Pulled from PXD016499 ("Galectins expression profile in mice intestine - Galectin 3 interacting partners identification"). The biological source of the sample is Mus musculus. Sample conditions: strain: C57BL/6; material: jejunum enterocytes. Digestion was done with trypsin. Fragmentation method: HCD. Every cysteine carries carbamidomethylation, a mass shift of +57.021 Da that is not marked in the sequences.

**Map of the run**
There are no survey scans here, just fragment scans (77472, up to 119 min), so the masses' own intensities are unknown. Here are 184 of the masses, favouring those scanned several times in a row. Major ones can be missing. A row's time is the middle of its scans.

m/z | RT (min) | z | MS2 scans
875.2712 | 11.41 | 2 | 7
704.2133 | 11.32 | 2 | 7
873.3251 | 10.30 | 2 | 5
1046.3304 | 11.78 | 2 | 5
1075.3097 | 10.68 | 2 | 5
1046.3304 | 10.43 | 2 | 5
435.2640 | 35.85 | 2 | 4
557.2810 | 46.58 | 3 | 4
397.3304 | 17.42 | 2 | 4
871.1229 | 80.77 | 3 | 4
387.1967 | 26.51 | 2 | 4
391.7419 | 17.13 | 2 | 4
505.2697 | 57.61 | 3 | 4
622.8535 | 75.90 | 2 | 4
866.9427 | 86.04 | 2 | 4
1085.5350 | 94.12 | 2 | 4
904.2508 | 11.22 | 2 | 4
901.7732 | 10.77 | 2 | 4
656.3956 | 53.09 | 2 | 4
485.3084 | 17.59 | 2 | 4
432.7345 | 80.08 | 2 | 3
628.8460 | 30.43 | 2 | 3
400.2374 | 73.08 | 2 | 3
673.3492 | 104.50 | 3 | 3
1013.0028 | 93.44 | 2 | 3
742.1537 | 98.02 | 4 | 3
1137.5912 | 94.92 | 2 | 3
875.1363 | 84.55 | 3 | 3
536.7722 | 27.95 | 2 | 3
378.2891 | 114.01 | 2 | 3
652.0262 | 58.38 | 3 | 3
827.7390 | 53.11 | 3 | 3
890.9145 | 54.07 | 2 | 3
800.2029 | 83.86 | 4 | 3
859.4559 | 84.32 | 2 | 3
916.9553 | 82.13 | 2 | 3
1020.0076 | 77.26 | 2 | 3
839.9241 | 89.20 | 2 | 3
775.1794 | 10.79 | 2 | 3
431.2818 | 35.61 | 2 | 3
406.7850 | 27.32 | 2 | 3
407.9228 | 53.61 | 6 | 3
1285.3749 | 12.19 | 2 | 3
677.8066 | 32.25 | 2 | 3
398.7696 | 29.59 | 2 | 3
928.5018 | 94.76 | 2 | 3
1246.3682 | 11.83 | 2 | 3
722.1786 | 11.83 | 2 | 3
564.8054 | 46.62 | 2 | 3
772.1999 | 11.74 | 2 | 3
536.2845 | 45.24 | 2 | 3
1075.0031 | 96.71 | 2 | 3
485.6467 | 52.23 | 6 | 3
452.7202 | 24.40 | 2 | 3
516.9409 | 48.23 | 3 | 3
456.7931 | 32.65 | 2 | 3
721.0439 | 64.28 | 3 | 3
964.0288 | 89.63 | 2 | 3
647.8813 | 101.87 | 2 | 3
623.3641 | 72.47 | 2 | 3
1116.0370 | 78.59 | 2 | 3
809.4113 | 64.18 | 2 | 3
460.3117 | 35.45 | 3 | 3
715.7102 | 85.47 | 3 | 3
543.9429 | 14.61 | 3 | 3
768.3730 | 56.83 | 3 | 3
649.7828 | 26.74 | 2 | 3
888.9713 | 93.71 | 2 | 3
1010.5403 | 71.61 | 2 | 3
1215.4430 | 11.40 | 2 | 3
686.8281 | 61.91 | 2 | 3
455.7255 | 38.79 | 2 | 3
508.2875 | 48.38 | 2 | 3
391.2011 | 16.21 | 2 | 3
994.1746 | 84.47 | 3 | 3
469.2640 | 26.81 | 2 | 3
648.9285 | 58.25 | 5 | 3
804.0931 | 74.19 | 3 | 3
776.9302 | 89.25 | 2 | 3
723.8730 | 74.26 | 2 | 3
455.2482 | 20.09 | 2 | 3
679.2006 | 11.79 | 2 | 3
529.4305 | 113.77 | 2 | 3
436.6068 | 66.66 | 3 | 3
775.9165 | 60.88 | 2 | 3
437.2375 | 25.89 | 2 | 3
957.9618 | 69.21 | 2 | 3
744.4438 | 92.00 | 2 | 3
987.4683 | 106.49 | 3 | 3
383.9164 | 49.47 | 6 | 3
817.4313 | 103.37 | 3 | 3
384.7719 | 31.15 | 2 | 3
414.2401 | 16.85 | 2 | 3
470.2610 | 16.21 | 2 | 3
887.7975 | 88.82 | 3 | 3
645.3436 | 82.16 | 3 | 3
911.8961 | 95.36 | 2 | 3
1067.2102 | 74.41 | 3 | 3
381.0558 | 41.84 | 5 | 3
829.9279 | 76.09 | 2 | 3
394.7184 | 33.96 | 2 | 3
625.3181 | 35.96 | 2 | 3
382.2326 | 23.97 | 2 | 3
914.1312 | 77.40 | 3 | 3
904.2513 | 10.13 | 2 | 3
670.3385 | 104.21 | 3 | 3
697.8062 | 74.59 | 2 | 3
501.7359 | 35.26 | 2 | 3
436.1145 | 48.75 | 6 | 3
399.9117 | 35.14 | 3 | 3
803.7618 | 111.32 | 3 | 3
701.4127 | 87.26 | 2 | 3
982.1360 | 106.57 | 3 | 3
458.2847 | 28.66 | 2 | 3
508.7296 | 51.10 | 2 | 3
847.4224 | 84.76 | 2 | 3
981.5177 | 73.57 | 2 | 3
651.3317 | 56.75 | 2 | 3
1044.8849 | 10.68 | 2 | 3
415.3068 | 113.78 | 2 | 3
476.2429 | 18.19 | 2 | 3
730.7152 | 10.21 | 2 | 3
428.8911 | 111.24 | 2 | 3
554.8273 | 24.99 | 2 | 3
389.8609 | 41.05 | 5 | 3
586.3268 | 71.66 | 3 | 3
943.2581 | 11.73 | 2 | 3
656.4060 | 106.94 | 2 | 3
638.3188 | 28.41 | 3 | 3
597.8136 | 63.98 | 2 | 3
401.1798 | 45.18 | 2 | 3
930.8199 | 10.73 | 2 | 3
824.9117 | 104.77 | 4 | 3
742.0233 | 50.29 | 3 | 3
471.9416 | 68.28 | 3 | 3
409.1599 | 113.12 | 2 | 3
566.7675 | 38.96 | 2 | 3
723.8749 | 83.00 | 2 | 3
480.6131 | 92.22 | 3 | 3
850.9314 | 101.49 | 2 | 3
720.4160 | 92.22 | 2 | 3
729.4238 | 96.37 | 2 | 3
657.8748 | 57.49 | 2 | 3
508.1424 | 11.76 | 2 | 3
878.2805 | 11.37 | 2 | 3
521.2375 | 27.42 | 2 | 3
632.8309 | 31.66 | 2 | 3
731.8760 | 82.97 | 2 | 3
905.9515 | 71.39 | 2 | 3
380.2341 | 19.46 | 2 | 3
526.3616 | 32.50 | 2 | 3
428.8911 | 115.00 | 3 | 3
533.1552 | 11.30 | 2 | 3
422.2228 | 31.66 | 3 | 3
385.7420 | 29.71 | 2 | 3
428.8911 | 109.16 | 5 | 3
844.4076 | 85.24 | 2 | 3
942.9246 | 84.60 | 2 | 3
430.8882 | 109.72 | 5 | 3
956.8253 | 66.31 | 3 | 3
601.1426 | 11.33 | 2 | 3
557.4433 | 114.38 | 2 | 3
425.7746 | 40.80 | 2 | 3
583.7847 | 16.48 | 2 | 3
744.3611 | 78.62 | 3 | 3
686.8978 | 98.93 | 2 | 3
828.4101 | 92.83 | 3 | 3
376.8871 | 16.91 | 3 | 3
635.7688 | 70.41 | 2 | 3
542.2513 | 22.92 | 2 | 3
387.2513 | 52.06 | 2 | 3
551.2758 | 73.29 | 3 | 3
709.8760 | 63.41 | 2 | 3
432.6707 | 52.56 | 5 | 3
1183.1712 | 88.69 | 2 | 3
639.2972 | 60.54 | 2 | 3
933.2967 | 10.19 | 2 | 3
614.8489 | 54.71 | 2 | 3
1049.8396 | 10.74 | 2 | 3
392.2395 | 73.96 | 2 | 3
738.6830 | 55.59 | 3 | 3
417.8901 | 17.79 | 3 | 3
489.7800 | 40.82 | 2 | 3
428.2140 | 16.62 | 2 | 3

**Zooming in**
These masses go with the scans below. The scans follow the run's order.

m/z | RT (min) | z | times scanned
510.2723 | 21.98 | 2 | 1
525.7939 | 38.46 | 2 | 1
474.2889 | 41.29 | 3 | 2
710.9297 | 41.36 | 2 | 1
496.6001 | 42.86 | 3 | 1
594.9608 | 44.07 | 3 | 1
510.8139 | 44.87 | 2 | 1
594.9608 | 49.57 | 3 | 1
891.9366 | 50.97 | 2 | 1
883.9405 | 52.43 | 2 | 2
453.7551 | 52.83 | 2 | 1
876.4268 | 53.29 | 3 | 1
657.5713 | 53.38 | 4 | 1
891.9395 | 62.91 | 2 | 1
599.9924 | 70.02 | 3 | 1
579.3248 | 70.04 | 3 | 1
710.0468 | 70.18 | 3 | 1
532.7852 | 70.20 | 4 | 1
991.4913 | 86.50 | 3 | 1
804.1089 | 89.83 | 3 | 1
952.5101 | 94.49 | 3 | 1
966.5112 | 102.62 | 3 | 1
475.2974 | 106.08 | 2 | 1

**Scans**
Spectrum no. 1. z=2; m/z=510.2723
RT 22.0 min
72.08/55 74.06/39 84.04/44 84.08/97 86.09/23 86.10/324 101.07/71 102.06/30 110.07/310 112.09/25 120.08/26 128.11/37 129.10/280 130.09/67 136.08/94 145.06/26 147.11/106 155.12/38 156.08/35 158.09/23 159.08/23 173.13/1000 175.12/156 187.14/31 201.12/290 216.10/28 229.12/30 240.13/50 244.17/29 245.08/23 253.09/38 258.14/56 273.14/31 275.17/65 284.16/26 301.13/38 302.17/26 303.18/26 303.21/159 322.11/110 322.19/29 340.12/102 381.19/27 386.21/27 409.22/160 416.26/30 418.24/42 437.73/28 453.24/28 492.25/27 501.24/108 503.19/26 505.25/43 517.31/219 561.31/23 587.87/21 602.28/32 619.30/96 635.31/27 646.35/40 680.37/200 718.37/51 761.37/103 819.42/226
Ions assigned: 72.08 = V immonium; 74.06 = a(1); 84.04 = E-H2O immonium; 84.08 = K-NH3 immonium; 101.07 = Q immonium; 102.06 = E immonium; 129.10 = y(1)-H2O; 130.09 = y(1)-NH3; 147.11 = y(1); 173.13 = a(2); 201.12 = b(2); 258.14 = y(2)-NH3; 275.17 = y(2); 284.16 = b(3)-H2O; 302.17 = b(3); 386.21 = y(3)-H2O; 505.25 = y(4); 602.28 = y(5)-NH3; 619.30 = y(5); 718.37 = y(6); 819.42 = y(7)
Match: TVTVNTEQK
Confidence: 99%
Runners-up: none
Another precursor seems to contribute: SDHYTIQR (2+), giving 175.12 = y(1); 303.18 = y(2); 340.12 = b(3); 416.26 = y(3); 503.19 = b(4); 517.31 = y(4); 680.37 = y(5)

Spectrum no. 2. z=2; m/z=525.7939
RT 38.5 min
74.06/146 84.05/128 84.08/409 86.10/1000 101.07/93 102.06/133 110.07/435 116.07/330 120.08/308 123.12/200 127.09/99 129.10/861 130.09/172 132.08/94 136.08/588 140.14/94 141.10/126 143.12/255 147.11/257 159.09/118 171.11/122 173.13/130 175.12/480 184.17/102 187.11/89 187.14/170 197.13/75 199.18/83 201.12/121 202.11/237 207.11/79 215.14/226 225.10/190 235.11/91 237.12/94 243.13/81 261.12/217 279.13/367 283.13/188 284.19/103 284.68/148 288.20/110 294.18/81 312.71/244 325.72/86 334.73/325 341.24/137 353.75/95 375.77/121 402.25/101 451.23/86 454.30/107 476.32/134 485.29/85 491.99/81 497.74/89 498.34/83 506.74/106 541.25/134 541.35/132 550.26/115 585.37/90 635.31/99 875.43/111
Ions assigned: no assignments
Match: no peptide assigned

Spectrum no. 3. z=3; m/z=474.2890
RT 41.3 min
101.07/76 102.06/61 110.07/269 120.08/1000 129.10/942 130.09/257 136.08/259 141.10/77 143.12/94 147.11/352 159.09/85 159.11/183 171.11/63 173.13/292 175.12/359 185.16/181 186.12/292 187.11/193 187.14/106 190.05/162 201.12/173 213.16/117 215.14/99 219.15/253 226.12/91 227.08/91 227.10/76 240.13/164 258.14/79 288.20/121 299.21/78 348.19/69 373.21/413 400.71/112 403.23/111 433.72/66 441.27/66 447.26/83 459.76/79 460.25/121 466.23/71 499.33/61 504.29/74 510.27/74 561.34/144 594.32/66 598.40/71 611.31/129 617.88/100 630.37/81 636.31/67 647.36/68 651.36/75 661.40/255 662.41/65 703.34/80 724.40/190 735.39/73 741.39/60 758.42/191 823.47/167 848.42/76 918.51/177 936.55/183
Ions assigned: 102.06 = E immonium; 110.07 = H immonium; 129.10 = y(1)-H2O; 130.09 = y(1)-NH3; 147.11 = y(1); 159.11 = a(2); 187.11 = b(2); 258.14 = y(2)-H2O; 299.21 = internal LGK; 373.21 = y(3); 403.23 = y(7)-H2O++; 441.27 = y(12)+++; 510.27 = y(4); 561.34 = y(10)++; 611.31 = y(5); 617.88 = y(11)++; 661.40 = y(12)++; 724.40 = y(6); 823.47 = y(7); 936.55 = y(8)
Match: VSLGKLVLTHPEK
Confidence: 99%
Runners-up: none

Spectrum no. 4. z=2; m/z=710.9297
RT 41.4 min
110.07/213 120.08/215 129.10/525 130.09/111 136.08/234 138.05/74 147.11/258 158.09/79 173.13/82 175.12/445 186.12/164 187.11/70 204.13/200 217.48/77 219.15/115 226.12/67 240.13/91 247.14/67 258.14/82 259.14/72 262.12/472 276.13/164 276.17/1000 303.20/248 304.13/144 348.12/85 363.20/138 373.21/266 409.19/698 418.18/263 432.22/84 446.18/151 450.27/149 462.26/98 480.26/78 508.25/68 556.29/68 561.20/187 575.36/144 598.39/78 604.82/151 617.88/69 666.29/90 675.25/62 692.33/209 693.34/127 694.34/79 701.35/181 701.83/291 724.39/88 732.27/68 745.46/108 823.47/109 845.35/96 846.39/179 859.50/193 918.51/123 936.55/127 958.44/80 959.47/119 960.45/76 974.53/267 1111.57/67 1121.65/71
Same neutral mass as scan 3, in a different charge state and at about the same time. The peaks in common include that scan's b(2), y(1), y(3), y(6), y(7), y(8) and y(11)++.
Ions assigned: 110.07 = H immonium; 129.10 = y(1)-H2O; 130.09 = y(1)-NH3; 147.11 = y(1); 187.11 = b(2); 258.14 = y(2)-H2O; 373.21 = y(3); 598.39 = b(6); 617.88 = y(11)++; 724.39 = y(6); 823.47 = y(7); 936.55 = y(8); 1121.65 = y(10)
Match: VSLGKLVLTHPEK
Confidence: 90%
Runners-up: none

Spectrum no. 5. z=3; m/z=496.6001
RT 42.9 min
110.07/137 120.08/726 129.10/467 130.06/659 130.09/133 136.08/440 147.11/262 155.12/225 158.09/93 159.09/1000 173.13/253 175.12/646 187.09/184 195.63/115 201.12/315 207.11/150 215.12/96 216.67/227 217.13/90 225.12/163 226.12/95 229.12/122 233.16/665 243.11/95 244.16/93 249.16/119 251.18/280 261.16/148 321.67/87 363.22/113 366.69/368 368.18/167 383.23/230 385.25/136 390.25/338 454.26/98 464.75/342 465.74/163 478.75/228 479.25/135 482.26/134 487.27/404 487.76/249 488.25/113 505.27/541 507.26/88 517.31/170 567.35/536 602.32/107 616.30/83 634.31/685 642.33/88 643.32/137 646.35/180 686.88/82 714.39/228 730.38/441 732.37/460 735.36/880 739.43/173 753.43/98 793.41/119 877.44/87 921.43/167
Ions assigned: 158.09 = y(1)-NH3; 159.09 = W immonium; 175.12 = y(1); 195.63 = y(3)++; 251.18 = b(2)-NH3; 368.18 = y(6)++; 383.23 = b(3); 390.25 = y(3); 505.27 = y(4); 567.35 = b(5); 616.30 = y(5)-H2O; 634.31 = y(5); 735.36 = y(6); 753.43 = b(6); 921.43 = y(7)
Match: (+26.02)-IKDIAWTEDSKR
Confidence: 85%
Runners-up: something else (15%)

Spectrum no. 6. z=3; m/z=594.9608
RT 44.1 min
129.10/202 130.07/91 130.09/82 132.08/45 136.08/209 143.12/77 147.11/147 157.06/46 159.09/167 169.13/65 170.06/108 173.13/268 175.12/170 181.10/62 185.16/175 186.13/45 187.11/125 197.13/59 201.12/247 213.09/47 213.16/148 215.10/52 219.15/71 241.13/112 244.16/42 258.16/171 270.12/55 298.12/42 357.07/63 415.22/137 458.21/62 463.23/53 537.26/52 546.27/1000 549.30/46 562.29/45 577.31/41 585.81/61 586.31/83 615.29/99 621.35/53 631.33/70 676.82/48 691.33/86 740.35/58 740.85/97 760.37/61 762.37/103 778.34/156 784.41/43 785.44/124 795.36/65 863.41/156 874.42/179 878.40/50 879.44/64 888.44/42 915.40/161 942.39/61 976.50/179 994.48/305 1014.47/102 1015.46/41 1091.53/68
Ions assigned: no assignments
Match: unknown

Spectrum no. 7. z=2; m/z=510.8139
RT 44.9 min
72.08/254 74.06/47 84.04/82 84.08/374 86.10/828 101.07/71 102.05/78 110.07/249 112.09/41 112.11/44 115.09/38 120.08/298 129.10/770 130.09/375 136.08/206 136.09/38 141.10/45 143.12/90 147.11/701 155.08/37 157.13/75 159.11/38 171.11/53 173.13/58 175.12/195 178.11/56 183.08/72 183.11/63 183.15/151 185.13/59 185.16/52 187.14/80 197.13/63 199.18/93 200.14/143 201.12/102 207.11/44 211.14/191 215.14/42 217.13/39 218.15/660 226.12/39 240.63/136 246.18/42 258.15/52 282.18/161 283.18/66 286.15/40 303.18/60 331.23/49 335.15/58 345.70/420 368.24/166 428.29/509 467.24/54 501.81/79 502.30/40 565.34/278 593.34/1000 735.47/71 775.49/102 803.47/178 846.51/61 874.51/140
Ions assigned: 84.08 = K-NH3 immonium; 86.10 = L/I immonium; 112.09 = R-NH3 immonium; 129.10 = y(1)-H2O; 130.09 = y(1)-NH3; 147.11 = y(1); 157.13 = internal LA-CO; 183.15 = internal PI-CO; 185.13 = internal LA; 200.14 = y(2)-H2O; 201.12 = y(2)-NH3; 211.14 = internal PI; 218.15 = y(2); 240.63 = b(4)++; 282.18 = internal PLA; 286.15 = b(2); 331.23 = y(3); 345.70 = b(6)++; 368.24 = y(7)++; 428.29 = y(4); 501.81 = parent-H2O++; 502.30 = parent-NH3++; 565.34 = a(5); 593.34 = b(5); 735.47 = y(7); 803.47 = b(7); 846.51 = a(8); 874.51 = b(8)
Match: (+42.01)-RSPPIPLAK
Confidence: 80%
Runners-up: something else (20%)

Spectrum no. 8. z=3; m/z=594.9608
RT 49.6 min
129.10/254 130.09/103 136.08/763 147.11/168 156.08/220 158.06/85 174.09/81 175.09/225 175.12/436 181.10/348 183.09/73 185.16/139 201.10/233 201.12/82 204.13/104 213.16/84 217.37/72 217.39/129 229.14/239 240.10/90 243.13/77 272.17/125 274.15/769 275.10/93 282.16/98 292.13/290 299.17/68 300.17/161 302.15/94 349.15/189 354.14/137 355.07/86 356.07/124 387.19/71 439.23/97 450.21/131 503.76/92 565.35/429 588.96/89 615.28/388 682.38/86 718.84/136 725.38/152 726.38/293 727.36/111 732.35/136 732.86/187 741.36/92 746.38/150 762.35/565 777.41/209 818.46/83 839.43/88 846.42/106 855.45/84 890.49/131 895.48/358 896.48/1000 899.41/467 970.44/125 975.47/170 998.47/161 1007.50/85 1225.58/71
Ions assigned: 175.09 = a(1); 175.12 = y(1); 274.15 = a(2); 302.15 = b(2); 387.19 = y(3); 450.21 = y(8)++; 588.96 = parent-H2O+++; 615.28 = y(6); 732.35 = y(13)-H2O++; 732.86 = y(13)-NH3++; 741.36 = y(13)++; 762.35 = y(7); 899.41 = y(8); 998.47 = y(9)
Match: W(+15.99)VQQNIVHFGGNPDR
Confidence: 75%
Runners-up: something else (25%)

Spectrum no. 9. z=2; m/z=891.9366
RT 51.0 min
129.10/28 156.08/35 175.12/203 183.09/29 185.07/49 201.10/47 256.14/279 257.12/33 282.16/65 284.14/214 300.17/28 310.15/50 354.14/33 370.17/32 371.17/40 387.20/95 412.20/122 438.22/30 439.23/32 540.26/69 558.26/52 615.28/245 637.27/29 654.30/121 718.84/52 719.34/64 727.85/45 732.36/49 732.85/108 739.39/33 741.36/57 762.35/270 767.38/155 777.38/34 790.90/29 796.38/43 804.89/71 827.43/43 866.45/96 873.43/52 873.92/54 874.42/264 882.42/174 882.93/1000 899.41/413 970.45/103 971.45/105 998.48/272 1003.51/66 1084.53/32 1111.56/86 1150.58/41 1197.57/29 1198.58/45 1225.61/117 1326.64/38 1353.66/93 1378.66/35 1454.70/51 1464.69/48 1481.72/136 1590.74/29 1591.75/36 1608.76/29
Ions assigned: 175.12 = y(1); 284.14 = b(2)-H2O; 370.17 = y(3)-NH3; 371.17 = internal QQN; 387.20 = y(3); 412.20 = b(3)-H2O; 540.26 = b(4)-H2O; 558.26 = b(4); 615.28 = y(6); 654.30 = b(5)-H2O; 732.36 = y(13)-H2O++; 732.85 = y(13)-NH3++; 741.36 = y(13)++; 762.35 = y(7); 767.38 = b(6)-H2O; 790.90 = y(14)++; 866.45 = b(7)-H2O; 882.93 = parent-H2O++; 899.41 = y(8); 998.48 = y(9); 1003.51 = b(8)-H2O; 1111.56 = y(10); 1150.58 = b(9)-H2O; 1225.61 = b(10); 1353.66 = y(12); 1378.66 = b(12)-H2O; 1464.69 = y(13)-NH3; 1481.72 = y(13); 1590.74 = b(14)-H2O; 1591.75 = b(14)-H2O isotope; 1608.76 = b(14)
Match: W(+15.99)VQQNIVHFGGNPDR
Confidence: 90%
Runners-up: none

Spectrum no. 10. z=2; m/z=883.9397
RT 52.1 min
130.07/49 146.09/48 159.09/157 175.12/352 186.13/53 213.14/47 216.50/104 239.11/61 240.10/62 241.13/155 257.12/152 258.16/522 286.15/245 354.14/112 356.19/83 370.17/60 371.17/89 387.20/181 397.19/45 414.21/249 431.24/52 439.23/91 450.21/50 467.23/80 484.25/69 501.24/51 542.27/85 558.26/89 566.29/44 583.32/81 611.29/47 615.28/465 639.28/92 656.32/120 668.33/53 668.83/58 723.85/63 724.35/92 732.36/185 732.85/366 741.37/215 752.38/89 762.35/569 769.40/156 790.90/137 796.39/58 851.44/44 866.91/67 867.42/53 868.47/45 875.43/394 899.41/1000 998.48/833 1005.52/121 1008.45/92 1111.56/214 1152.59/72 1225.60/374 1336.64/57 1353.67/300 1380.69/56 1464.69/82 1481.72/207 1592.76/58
Against scan 9, the neutral mass is about 15.99 Da lighter. The peaks in common include scan 9's y(7), y(8), y(9), y(10), y(12), y(13), y(13)++ and y(14)++. Shifted by that mass: scan 9's b(4) to 542.27, b(14) to 1592.76.
Ions assigned: 159.09 = W immonium; 175.12 = y(1); 257.12 = internal QQ; 258.16 = a(2); 286.15 = b(2); 356.19 = internal VQQ; 370.17 = y(3)-NH3; 371.17 = internal QQN; 387.20 = y(3); 397.19 = b(3)-NH3; 414.21 = b(3); 450.21 = y(8)++; 484.25 = internal QQNI; 501.24 = y(4); 542.27 = b(4); 558.26 = y(5); 615.28 = y(6); 639.28 = b(5)-NH3; 656.32 = b(5); 668.33 = y(12)-H2O++; 668.83 = y(12)-NH3++; 732.36 = y(13)-H2O++; 732.85 = y(13)-NH3++; 741.37 = y(13)++; 752.38 = b(6)-NH3; 762.35 = y(7); 769.40 = b(6); 790.90 = y(14)++; 851.44 = b(7)-NH3; 868.47 = b(7); 875.43 = parent-NH3++; 899.41 = y(8); 998.48 = y(9); 1005.52 = b(8); 1111.56 = y(10); 1152.59 = b(9); 1225.60 = y(11); 1336.64 = y(12)-NH3; 1353.67 = y(12); 1380.69 = b(12); 1464.69 = y(13)-NH3; 1481.72 = y(13); 1592.76 = b(14)
Match: WVQQNIVHFGGNPDR
Confidence: 99%
Runners-up: none

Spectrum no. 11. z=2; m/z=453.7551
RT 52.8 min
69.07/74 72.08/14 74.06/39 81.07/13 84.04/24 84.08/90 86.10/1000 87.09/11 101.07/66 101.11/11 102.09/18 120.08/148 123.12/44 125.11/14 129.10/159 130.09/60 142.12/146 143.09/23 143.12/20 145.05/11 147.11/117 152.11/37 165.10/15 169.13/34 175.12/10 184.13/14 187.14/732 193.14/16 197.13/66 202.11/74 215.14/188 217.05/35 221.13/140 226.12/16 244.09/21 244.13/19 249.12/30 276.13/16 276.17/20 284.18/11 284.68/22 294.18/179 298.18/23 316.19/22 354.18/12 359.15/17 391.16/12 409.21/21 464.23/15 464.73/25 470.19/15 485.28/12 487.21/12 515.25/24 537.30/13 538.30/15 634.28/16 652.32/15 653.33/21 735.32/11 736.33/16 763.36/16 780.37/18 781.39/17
Ions assigned: no assignments
Match: unassigned

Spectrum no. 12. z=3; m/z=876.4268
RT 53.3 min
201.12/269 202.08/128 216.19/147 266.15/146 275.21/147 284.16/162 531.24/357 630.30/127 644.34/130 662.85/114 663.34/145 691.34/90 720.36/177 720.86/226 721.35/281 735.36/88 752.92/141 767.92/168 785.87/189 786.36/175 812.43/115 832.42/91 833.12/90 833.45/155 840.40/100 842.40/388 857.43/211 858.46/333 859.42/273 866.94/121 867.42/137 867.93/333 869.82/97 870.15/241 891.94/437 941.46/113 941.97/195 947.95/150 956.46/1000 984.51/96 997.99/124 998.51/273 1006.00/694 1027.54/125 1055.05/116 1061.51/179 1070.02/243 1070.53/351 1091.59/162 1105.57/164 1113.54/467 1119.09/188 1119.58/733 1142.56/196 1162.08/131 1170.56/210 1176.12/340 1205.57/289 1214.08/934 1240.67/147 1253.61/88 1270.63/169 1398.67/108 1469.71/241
Ions assigned: 201.12 = b(2); 721.35 = y(12)++; 785.87 = y(13)++; 842.40 = y(14)++; 891.94 = y(15)++; 947.95 = y(16)-NH3++; 956.46 = y(16)++; 1006.00 = y(17)++; 1061.51 = y(18)-NH3++; 1070.02 = y(18)++; 1070.53 = y(18)++ isotope; 1113.54 = y(19)++; 1170.56 = y(20)++; 1205.57 = y(21)-NH3++; 1214.08 = y(21)++; 1270.63 = y(22)++
Match: SISNSQVEVLENCGHSVVMERPR
Confidence: 99%
Runners-up: none

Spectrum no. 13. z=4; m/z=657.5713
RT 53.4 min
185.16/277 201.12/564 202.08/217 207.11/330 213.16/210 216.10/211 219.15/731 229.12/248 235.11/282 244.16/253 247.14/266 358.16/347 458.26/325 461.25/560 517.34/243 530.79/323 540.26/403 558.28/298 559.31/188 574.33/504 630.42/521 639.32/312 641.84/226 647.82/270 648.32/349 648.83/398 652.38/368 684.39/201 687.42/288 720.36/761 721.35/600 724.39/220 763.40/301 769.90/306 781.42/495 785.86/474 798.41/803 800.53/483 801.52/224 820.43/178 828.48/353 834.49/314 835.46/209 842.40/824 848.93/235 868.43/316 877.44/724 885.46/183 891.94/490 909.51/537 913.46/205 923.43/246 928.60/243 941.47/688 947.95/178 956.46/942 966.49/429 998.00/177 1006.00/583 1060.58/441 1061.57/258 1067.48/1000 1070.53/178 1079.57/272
The same neutral mass as scan 12, in a different charge state and at about the same time. Shared peaks include scan 12's b(2), y(12)++, y(13)++, y(14)++, y(15)++, y(16)++ and y(17)++.
Ions assigned: 201.12 = b(2); 721.35 = y(12)++; 785.86 = y(13)++; 842.40 = y(14)++; 891.94 = y(15)++; 947.95 = y(16)-NH3++; 956.46 = y(16)++; 1006.00 = y(17)++
Match: SISNSQVEVLENCGHSVVMERPR
Confidence: 90%
Runners-up: none

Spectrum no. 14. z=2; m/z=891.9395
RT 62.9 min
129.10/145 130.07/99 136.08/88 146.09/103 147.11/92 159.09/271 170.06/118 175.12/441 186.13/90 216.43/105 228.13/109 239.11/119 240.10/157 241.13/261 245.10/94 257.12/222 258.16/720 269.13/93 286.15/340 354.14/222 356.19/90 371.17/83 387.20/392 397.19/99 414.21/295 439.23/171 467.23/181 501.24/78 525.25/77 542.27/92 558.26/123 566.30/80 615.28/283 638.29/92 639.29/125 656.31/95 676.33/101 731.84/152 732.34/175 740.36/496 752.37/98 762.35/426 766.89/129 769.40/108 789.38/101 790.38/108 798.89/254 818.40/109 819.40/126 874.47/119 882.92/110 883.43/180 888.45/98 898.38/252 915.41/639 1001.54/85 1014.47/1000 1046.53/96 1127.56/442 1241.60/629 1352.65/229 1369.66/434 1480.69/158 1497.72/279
The same precursor as scan 9, but 12 min later. A modification may sit on another residue here, which would move the fragments between the two sites. Recurring here: scan 9's y(1), y(3), y(6) and y(7).
Ions assigned: 159.09 = W immonium; 175.12 = y(1); 228.13 = internal VQ; 257.12 = internal QQ; 258.16 = a(2); 286.15 = b(2); 356.19 = internal VQQ; 371.17 = internal QQN; 387.20 = y(3); 397.19 = b(3)-NH3; 414.21 = b(3); 501.24 = y(4); 525.25 = b(4)-NH3; 542.27 = b(4); 558.26 = y(5); 615.28 = y(6); 639.29 = b(5)-NH3; 656.31 = b(5); 676.33 = y(12)-H2O++; 740.36 = y(13)-H2O++; 752.37 = b(6)-NH3; 762.35 = y(7); 769.40 = b(6); 790.38 = y(14)-NH3++; 883.43 = parent-NH3++; 898.38 = y(8)-NH3; 915.41 = y(8); 1014.47 = y(9); 1127.56 = y(10); 1241.60 = y(11); 1369.66 = y(12); 1480.69 = y(13)-NH3; 1497.72 = y(13)
Match: WVQQNIVH(+15.99)FGGNPDR
Confidence: 90%
Runners-up: none

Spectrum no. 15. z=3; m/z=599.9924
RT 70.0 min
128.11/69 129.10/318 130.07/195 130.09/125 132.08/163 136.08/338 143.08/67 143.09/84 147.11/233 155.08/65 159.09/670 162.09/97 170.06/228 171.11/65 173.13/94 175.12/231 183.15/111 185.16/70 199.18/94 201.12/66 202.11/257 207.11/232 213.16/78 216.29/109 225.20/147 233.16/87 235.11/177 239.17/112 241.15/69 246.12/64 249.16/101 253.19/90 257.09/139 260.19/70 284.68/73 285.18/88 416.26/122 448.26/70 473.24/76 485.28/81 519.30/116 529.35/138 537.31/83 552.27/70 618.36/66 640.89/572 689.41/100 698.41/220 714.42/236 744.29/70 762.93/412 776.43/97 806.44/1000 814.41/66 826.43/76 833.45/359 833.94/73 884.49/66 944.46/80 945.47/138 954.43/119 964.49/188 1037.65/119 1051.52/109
Ions assigned: 159.09 = W immonium; 175.12 = y(1); 246.12 = a(2); 416.26 = y(3); 529.35 = y(4); 640.89 = y(11)++; 689.41 = y(12)-H2O++; 698.41 = y(12)++; 714.42 = y(6); 762.93 = y(13)++; 806.44 = y(14)++; 954.43 = b(8)-NH3; 1037.65 = y(9)
Match: WSEDSRPLLGQLLQR
Confidence: 99%
Runners-up: none
Another precursor seems to contribute: FSMGSAVAGMLK (2+), giving 147.11 = y(1); 235.11 = b(2); 260.19 = y(2); 448.26 = y(4); 519.30 = y(5); 776.43 = y(8); 833.45 = y(9); 964.49 = y(10); 1051.52 = y(11)

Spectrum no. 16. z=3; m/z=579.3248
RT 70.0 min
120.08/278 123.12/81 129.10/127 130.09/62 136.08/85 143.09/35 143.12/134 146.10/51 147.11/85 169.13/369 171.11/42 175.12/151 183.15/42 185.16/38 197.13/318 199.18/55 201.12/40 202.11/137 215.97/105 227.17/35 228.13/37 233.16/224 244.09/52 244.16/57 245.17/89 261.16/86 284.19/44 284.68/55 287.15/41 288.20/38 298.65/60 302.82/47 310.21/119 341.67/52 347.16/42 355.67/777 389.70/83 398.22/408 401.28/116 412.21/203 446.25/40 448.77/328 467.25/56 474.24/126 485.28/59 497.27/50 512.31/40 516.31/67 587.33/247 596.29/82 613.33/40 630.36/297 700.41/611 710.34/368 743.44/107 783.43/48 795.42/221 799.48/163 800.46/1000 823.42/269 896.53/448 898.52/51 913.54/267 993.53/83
Ions assigned: 120.08 = F immonium; 143.12 = internal IG-CO; 146.10 = a(1); 171.11 = internal IG; 175.12 = y(1); 199.18 = internal II-CO; 227.17 = internal II; 228.13 = internal NI; 244.09 = internal EN; 288.20 = y(2); 298.65 = b(4)++; 347.16 = b(5)-NH3++; 355.67 = b(5)++; 401.28 = y(3); 412.21 = b(6)++; 467.25 = b(3); 497.27 = b(8)++; 596.29 = b(4); 613.33 = y(5)-NH3; 630.36 = y(5); 710.34 = b(5); 743.44 = y(6); 783.43 = y(7)-NH3; 795.42 = a(6); 800.46 = y(7); 823.42 = b(6); 913.54 = y(8); 993.53 = b(8)
Match: (+26.02)-FRHENIIGINDIIR
Confidence: 70%
Runners-up: something else (30%)

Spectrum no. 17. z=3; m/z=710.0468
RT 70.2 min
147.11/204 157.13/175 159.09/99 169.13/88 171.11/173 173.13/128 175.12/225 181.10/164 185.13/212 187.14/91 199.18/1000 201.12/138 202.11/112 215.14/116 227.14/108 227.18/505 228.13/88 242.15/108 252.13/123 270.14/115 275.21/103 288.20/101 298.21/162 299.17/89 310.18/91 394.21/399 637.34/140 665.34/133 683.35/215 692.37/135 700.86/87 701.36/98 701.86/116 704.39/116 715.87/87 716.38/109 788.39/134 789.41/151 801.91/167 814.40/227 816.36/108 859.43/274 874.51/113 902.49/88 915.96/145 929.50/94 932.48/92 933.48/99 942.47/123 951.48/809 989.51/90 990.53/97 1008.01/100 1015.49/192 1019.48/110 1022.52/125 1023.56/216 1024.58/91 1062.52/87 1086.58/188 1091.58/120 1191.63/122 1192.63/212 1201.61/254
Ions assigned: 147.11 = y(1); 157.13 = internal IA-CO; 185.13 = internal IA; 199.18 = a(2); 227.18 = b(2); 275.21 = y(2); 298.21 = b(3); 665.34 = y(11)++; 715.87 = y(12)++; 716.38 = y(12)++ isotope; 788.39 = b(15)-H2O++; 801.91 = y(14)++; 859.43 = y(15)++; 915.96 = y(16)++; 942.47 = y(17)-H2O++; 951.48 = y(17)++; 1008.01 = y(18)++; 1086.58 = y(9); 1201.61 = y(10)
Match: IIALDGDTKN(+0.98)STFSELFKK
Confidence: 98%
Runners-up: none

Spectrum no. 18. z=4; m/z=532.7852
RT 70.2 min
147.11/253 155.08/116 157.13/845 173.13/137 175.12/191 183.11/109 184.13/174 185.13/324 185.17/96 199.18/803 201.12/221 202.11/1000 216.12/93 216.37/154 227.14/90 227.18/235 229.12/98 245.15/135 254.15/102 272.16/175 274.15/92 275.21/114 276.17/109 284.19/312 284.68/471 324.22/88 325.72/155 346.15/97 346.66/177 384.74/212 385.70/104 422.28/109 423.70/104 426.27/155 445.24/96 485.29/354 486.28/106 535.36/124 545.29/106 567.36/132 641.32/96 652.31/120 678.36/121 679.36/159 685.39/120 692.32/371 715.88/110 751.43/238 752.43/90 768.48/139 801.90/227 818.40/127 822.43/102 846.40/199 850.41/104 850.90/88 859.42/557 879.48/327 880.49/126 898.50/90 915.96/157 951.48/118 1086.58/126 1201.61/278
Same neutral mass as scan 17, in a different charge state and at about the same time. Recurring here: that scan's y(2), y(9), y(10), y(12)++, y(14)++, y(15)++, y(16)++ and y(17)++.
Ions assigned: 147.11 = y(1); 199.18 = a(2); 227.18 = b(2); 275.21 = y(2); 422.28 = y(3); 535.36 = y(4); 715.88 = y(12)++; 751.43 = y(6); 801.90 = y(14)++; 850.41 = y(15)-H2O++; 850.90 = y(15)-NH3++; 859.42 = y(15)++; 880.49 = y(7)-H2O; 898.50 = y(7); 915.96 = y(16)++; 951.48 = y(17)++; 1086.58 = y(9); 1201.61 = y(10)
Match: IIALDGDTKN(+0.98)STFSELFKK
Confidence: 98%
Runners-up: none

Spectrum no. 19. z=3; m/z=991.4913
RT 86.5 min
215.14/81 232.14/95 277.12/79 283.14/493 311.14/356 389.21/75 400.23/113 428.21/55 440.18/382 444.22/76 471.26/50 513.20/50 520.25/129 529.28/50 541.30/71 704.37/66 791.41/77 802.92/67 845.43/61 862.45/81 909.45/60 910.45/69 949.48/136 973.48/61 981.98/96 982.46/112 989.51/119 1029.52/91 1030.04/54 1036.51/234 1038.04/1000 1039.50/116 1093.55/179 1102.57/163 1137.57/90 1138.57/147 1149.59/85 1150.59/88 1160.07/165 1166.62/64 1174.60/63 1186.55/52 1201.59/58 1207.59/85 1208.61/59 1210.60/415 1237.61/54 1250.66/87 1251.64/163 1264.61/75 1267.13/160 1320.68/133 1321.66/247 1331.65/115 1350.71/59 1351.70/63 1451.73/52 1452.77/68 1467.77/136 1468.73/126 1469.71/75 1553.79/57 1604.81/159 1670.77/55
Ions assigned: 215.14 = internal IT; 277.12 = internal FE; 283.14 = a(2); 311.14 = b(2); 400.23 = y(3); 440.18 = b(3); 471.26 = internal PPYI; 529.28 = y(4); 802.92 = y(13)++; 845.43 = y(7); 981.98 = b(16)-H2O++; 982.46 = b(16)-NH3++; 989.51 = y(16)++; 1029.52 = y(17)-NH3++; 1038.04 = y(17)++; 1093.55 = y(9); 1102.57 = y(18)++; 1160.07 = y(19)++; 1201.59 = y(20)-H2O++; 1207.59 = y(10); 1210.60 = y(20)++; 1267.13 = y(21)++; 1320.68 = y(11); 1331.65 = y(22)++; 1467.77 = y(12); 1604.81 = y(13)
Match: YFEITDEPPYIHFLNTFTSKEPQR
Confidence: 99%
Runners-up: none

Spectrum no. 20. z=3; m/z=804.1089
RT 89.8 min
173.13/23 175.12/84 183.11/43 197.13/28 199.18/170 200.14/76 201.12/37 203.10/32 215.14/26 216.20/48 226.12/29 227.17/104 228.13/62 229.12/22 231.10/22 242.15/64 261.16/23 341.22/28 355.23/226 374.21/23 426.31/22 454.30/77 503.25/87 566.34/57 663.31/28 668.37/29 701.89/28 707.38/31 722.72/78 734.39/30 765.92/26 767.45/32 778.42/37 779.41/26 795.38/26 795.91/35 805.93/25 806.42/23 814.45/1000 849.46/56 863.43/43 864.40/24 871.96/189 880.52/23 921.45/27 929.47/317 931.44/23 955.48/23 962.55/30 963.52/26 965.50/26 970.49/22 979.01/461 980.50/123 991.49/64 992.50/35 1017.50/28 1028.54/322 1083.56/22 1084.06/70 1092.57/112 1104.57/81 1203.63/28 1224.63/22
Ions assigned: 175.12 = y(1); 199.18 = a(2); 200.14 = internal QV-CO; 226.12 = internal PQ; 227.17 = b(2); 228.13 = internal QV; 242.15 = internal LQ; 261.16 = internal IF; 341.22 = internal LQV; 355.23 = b(3); 374.21 = y(3); 426.31 = a(4); 454.30 = b(4); 503.25 = y(4); 701.89 = y(12)++; 765.92 = y(13)++; 805.93 = y(14)-NH3++; 814.45 = y(14)++; 871.96 = y(15)++; 929.47 = y(16)++; 970.49 = y(17)-NH3++; 979.01 = y(17)++; 1028.54 = y(18)++; 1084.06 = y(19)-NH3++; 1092.57 = y(19)++
Match: LLQVVDDPQALAIFLRDEQAR
Confidence: 99%
Runners-up: none

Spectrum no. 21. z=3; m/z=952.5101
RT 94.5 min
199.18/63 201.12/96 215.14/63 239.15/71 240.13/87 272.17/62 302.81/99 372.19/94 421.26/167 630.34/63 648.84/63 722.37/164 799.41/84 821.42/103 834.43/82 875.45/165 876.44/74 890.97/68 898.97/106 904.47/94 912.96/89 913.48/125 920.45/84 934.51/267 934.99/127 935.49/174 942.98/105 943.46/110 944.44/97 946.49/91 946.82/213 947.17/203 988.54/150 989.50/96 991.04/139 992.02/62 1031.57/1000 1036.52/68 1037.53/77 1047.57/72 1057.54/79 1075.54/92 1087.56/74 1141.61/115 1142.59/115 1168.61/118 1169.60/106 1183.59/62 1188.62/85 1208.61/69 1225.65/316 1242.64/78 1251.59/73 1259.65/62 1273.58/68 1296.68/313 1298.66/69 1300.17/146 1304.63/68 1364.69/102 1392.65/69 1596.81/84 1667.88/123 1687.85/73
Ions assigned: 201.12 = internal IS; 215.14 = internal TI; 239.15 = b(2)-H2O; 240.13 = b(2)-NH3; 372.19 = b(3); 421.26 = y(3); 630.34 = b(12)++; 648.84 = y(11)++; 722.37 = y(5); 821.42 = y(6); 834.43 = y(15)++; 875.45 = b(8); 890.97 = y(16)++; 904.47 = b(18)-NH3++; 912.96 = b(18)++; 934.51 = y(7); 946.49 = parent-H2O+++; 946.82 = parent-NH3+++; 988.54 = b(9); 991.04 = y(18)++; 1031.57 = y(8); 1047.57 = y(19)++; 1057.54 = b(10)-H2O; 1141.61 = y(21)++; 1168.61 = y(9); 1208.61 = y(10)-NH3; 1225.65 = y(10); 1242.64 = b(12)-NH3; 1296.68 = y(11); 1300.17 = y(24)++; 1596.81 = y(14); 1667.88 = y(15)
Match: KQDTTSTIISIASNVAGHPLVWDFVR
Confidence: 99%
Runners-up: none

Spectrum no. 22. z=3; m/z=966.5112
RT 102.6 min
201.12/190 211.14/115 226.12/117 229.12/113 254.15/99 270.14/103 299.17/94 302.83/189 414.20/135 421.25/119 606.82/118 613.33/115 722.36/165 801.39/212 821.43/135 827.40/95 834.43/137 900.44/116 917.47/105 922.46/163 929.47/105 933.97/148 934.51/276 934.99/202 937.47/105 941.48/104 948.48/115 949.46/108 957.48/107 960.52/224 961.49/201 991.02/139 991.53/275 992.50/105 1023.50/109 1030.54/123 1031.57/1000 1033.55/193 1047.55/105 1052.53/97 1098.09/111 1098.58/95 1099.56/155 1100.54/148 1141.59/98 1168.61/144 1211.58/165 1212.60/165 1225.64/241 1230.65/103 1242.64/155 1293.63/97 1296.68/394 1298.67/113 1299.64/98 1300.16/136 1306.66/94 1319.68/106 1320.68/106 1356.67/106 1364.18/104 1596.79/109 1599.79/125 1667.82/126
Relative to scan 21, the neutral mass is about 42.00 Da heavier. The peaks in common include scan 21's y(10), y(11), y(14), y(15)++, y(18)++, y(19)++, y(21)++ and y(24)++. Moved by the same mass, divided by the ion's charge: scan 21's b(3) to 414.20, b(8) to 917.47, b(9) to 1030.54, b(18)++ to 933.97.
Ions assigned: 201.12 = internal IS; 211.14 = internal PL; 299.17 = b(2); 414.20 = b(3); 421.25 = y(3); 606.82 = b(11)-H2O++; 613.33 = y(10)++; 722.36 = y(5); 821.43 = y(6); 834.43 = y(15)++; 900.44 = b(8)-NH3; 917.47 = b(8); 933.97 = b(18)++; 934.51 = y(7); 960.52 = parent-H2O+++; 991.02 = y(18)++; 991.53 = y(18)++ isotope; 1030.54 = b(9); 1031.57 = y(8); 1047.55 = y(19)++; 1098.09 = y(20)++; 1099.56 = b(10)-H2O; 1100.54 = b(10)-NH3; 1141.59 = y(21)++; 1168.61 = y(9); 1225.64 = y(10); 1230.65 = b(11); 1242.64 = y(23)++; 1296.68 = y(11); 1300.16 = y(24)++; 1364.18 = y(25)++; 1596.79 = y(14); 1667.82 = y(15)
Match: (+42.01)-KQDTTSTIISIASNVAGHPLVWDFVR
Confidence: 85%
Runners-up: something else (15%)

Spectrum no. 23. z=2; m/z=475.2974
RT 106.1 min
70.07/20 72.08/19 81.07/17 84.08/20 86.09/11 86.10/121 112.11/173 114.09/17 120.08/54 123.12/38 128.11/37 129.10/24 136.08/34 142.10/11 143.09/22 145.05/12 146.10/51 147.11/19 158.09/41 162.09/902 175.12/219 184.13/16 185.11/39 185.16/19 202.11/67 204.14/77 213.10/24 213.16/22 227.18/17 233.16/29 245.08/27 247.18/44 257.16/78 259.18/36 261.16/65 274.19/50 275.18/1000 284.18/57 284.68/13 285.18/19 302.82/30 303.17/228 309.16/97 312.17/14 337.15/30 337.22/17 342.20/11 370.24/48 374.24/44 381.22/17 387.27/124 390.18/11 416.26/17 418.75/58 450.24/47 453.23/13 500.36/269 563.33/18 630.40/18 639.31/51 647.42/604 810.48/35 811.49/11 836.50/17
Ions assigned: 72.08 = V immonium; 86.10 = L/I immonium; 112.11 = a(1); 120.08 = F immonium; 136.08 = Y immonium; 158.09 = y(1)-NH3; 175.12 = y(1); 185.16 = internal LV-CO; 213.16 = internal LV; 227.18 = internal LL; 233.16 = internal FL-CO; 257.16 = y(2)-NH3; 261.16 = internal FL; 274.19 = y(2); 275.18 = a(2); 303.17 = b(2); 370.24 = y(3)-NH3; 374.24 = internal FLL; 387.27 = y(3); 450.24 = b(3); 500.36 = y(4); 563.33 = b(4); 630.40 = y(5)-NH3; 647.42 = y(5); 810.48 = y(6)
Match: (+26.02)-IYFLLVR
Confidence: 65%
Runners-up: something else (35%)

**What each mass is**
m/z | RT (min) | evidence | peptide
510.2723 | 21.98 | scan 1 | TVTVNTEQK
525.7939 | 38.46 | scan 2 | unknown
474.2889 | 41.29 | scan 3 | VSLGKLVLTHPEK
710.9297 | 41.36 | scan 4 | VSLGKLVLTHPEK
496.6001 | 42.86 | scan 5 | (+26.02)-IKDIAWTEDSKR
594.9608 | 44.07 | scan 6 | unknown
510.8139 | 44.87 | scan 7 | (+42.01)-RSPPIPLAK (uncertain)
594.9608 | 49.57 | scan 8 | W(+15.99)VQQNIVHFGGNPDR (uncertain)
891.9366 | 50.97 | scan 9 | W(+15.99)VQQNIVHFGGNPDR
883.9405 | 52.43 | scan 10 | WVQQNIVHFGGNPDR
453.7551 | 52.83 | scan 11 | unknown
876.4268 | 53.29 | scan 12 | SISNSQVEVLENCGHSVVMERPR
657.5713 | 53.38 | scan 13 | SISNSQVEVLENCGHSVVMERPR
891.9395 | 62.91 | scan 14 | WVQQNIVH(+15.99)FGGNPDR
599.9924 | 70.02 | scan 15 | WSEDSRPLLGQLLQR
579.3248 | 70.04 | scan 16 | (+26.02)-FRHENIIGINDIIR (uncertain)
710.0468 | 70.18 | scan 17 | IIALDGDTKN(+0.98)STFSELFKK
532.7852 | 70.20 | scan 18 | IIALDGDTKN(+0.98)STFSELFKK
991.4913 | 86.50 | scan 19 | YFEITDEPPYIHFLNTFTSKEPQR
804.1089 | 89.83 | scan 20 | LLQVVDDPQALAIFLRDEQAR
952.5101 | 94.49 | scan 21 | KQDTTSTIISIASNVAGHPLVWDFVR
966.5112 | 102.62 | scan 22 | (+42.01)-KQDTTSTIISIASNVAGHPLVWDFVR
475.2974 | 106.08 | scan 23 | (+26.02)-IYFLLVR (uncertain)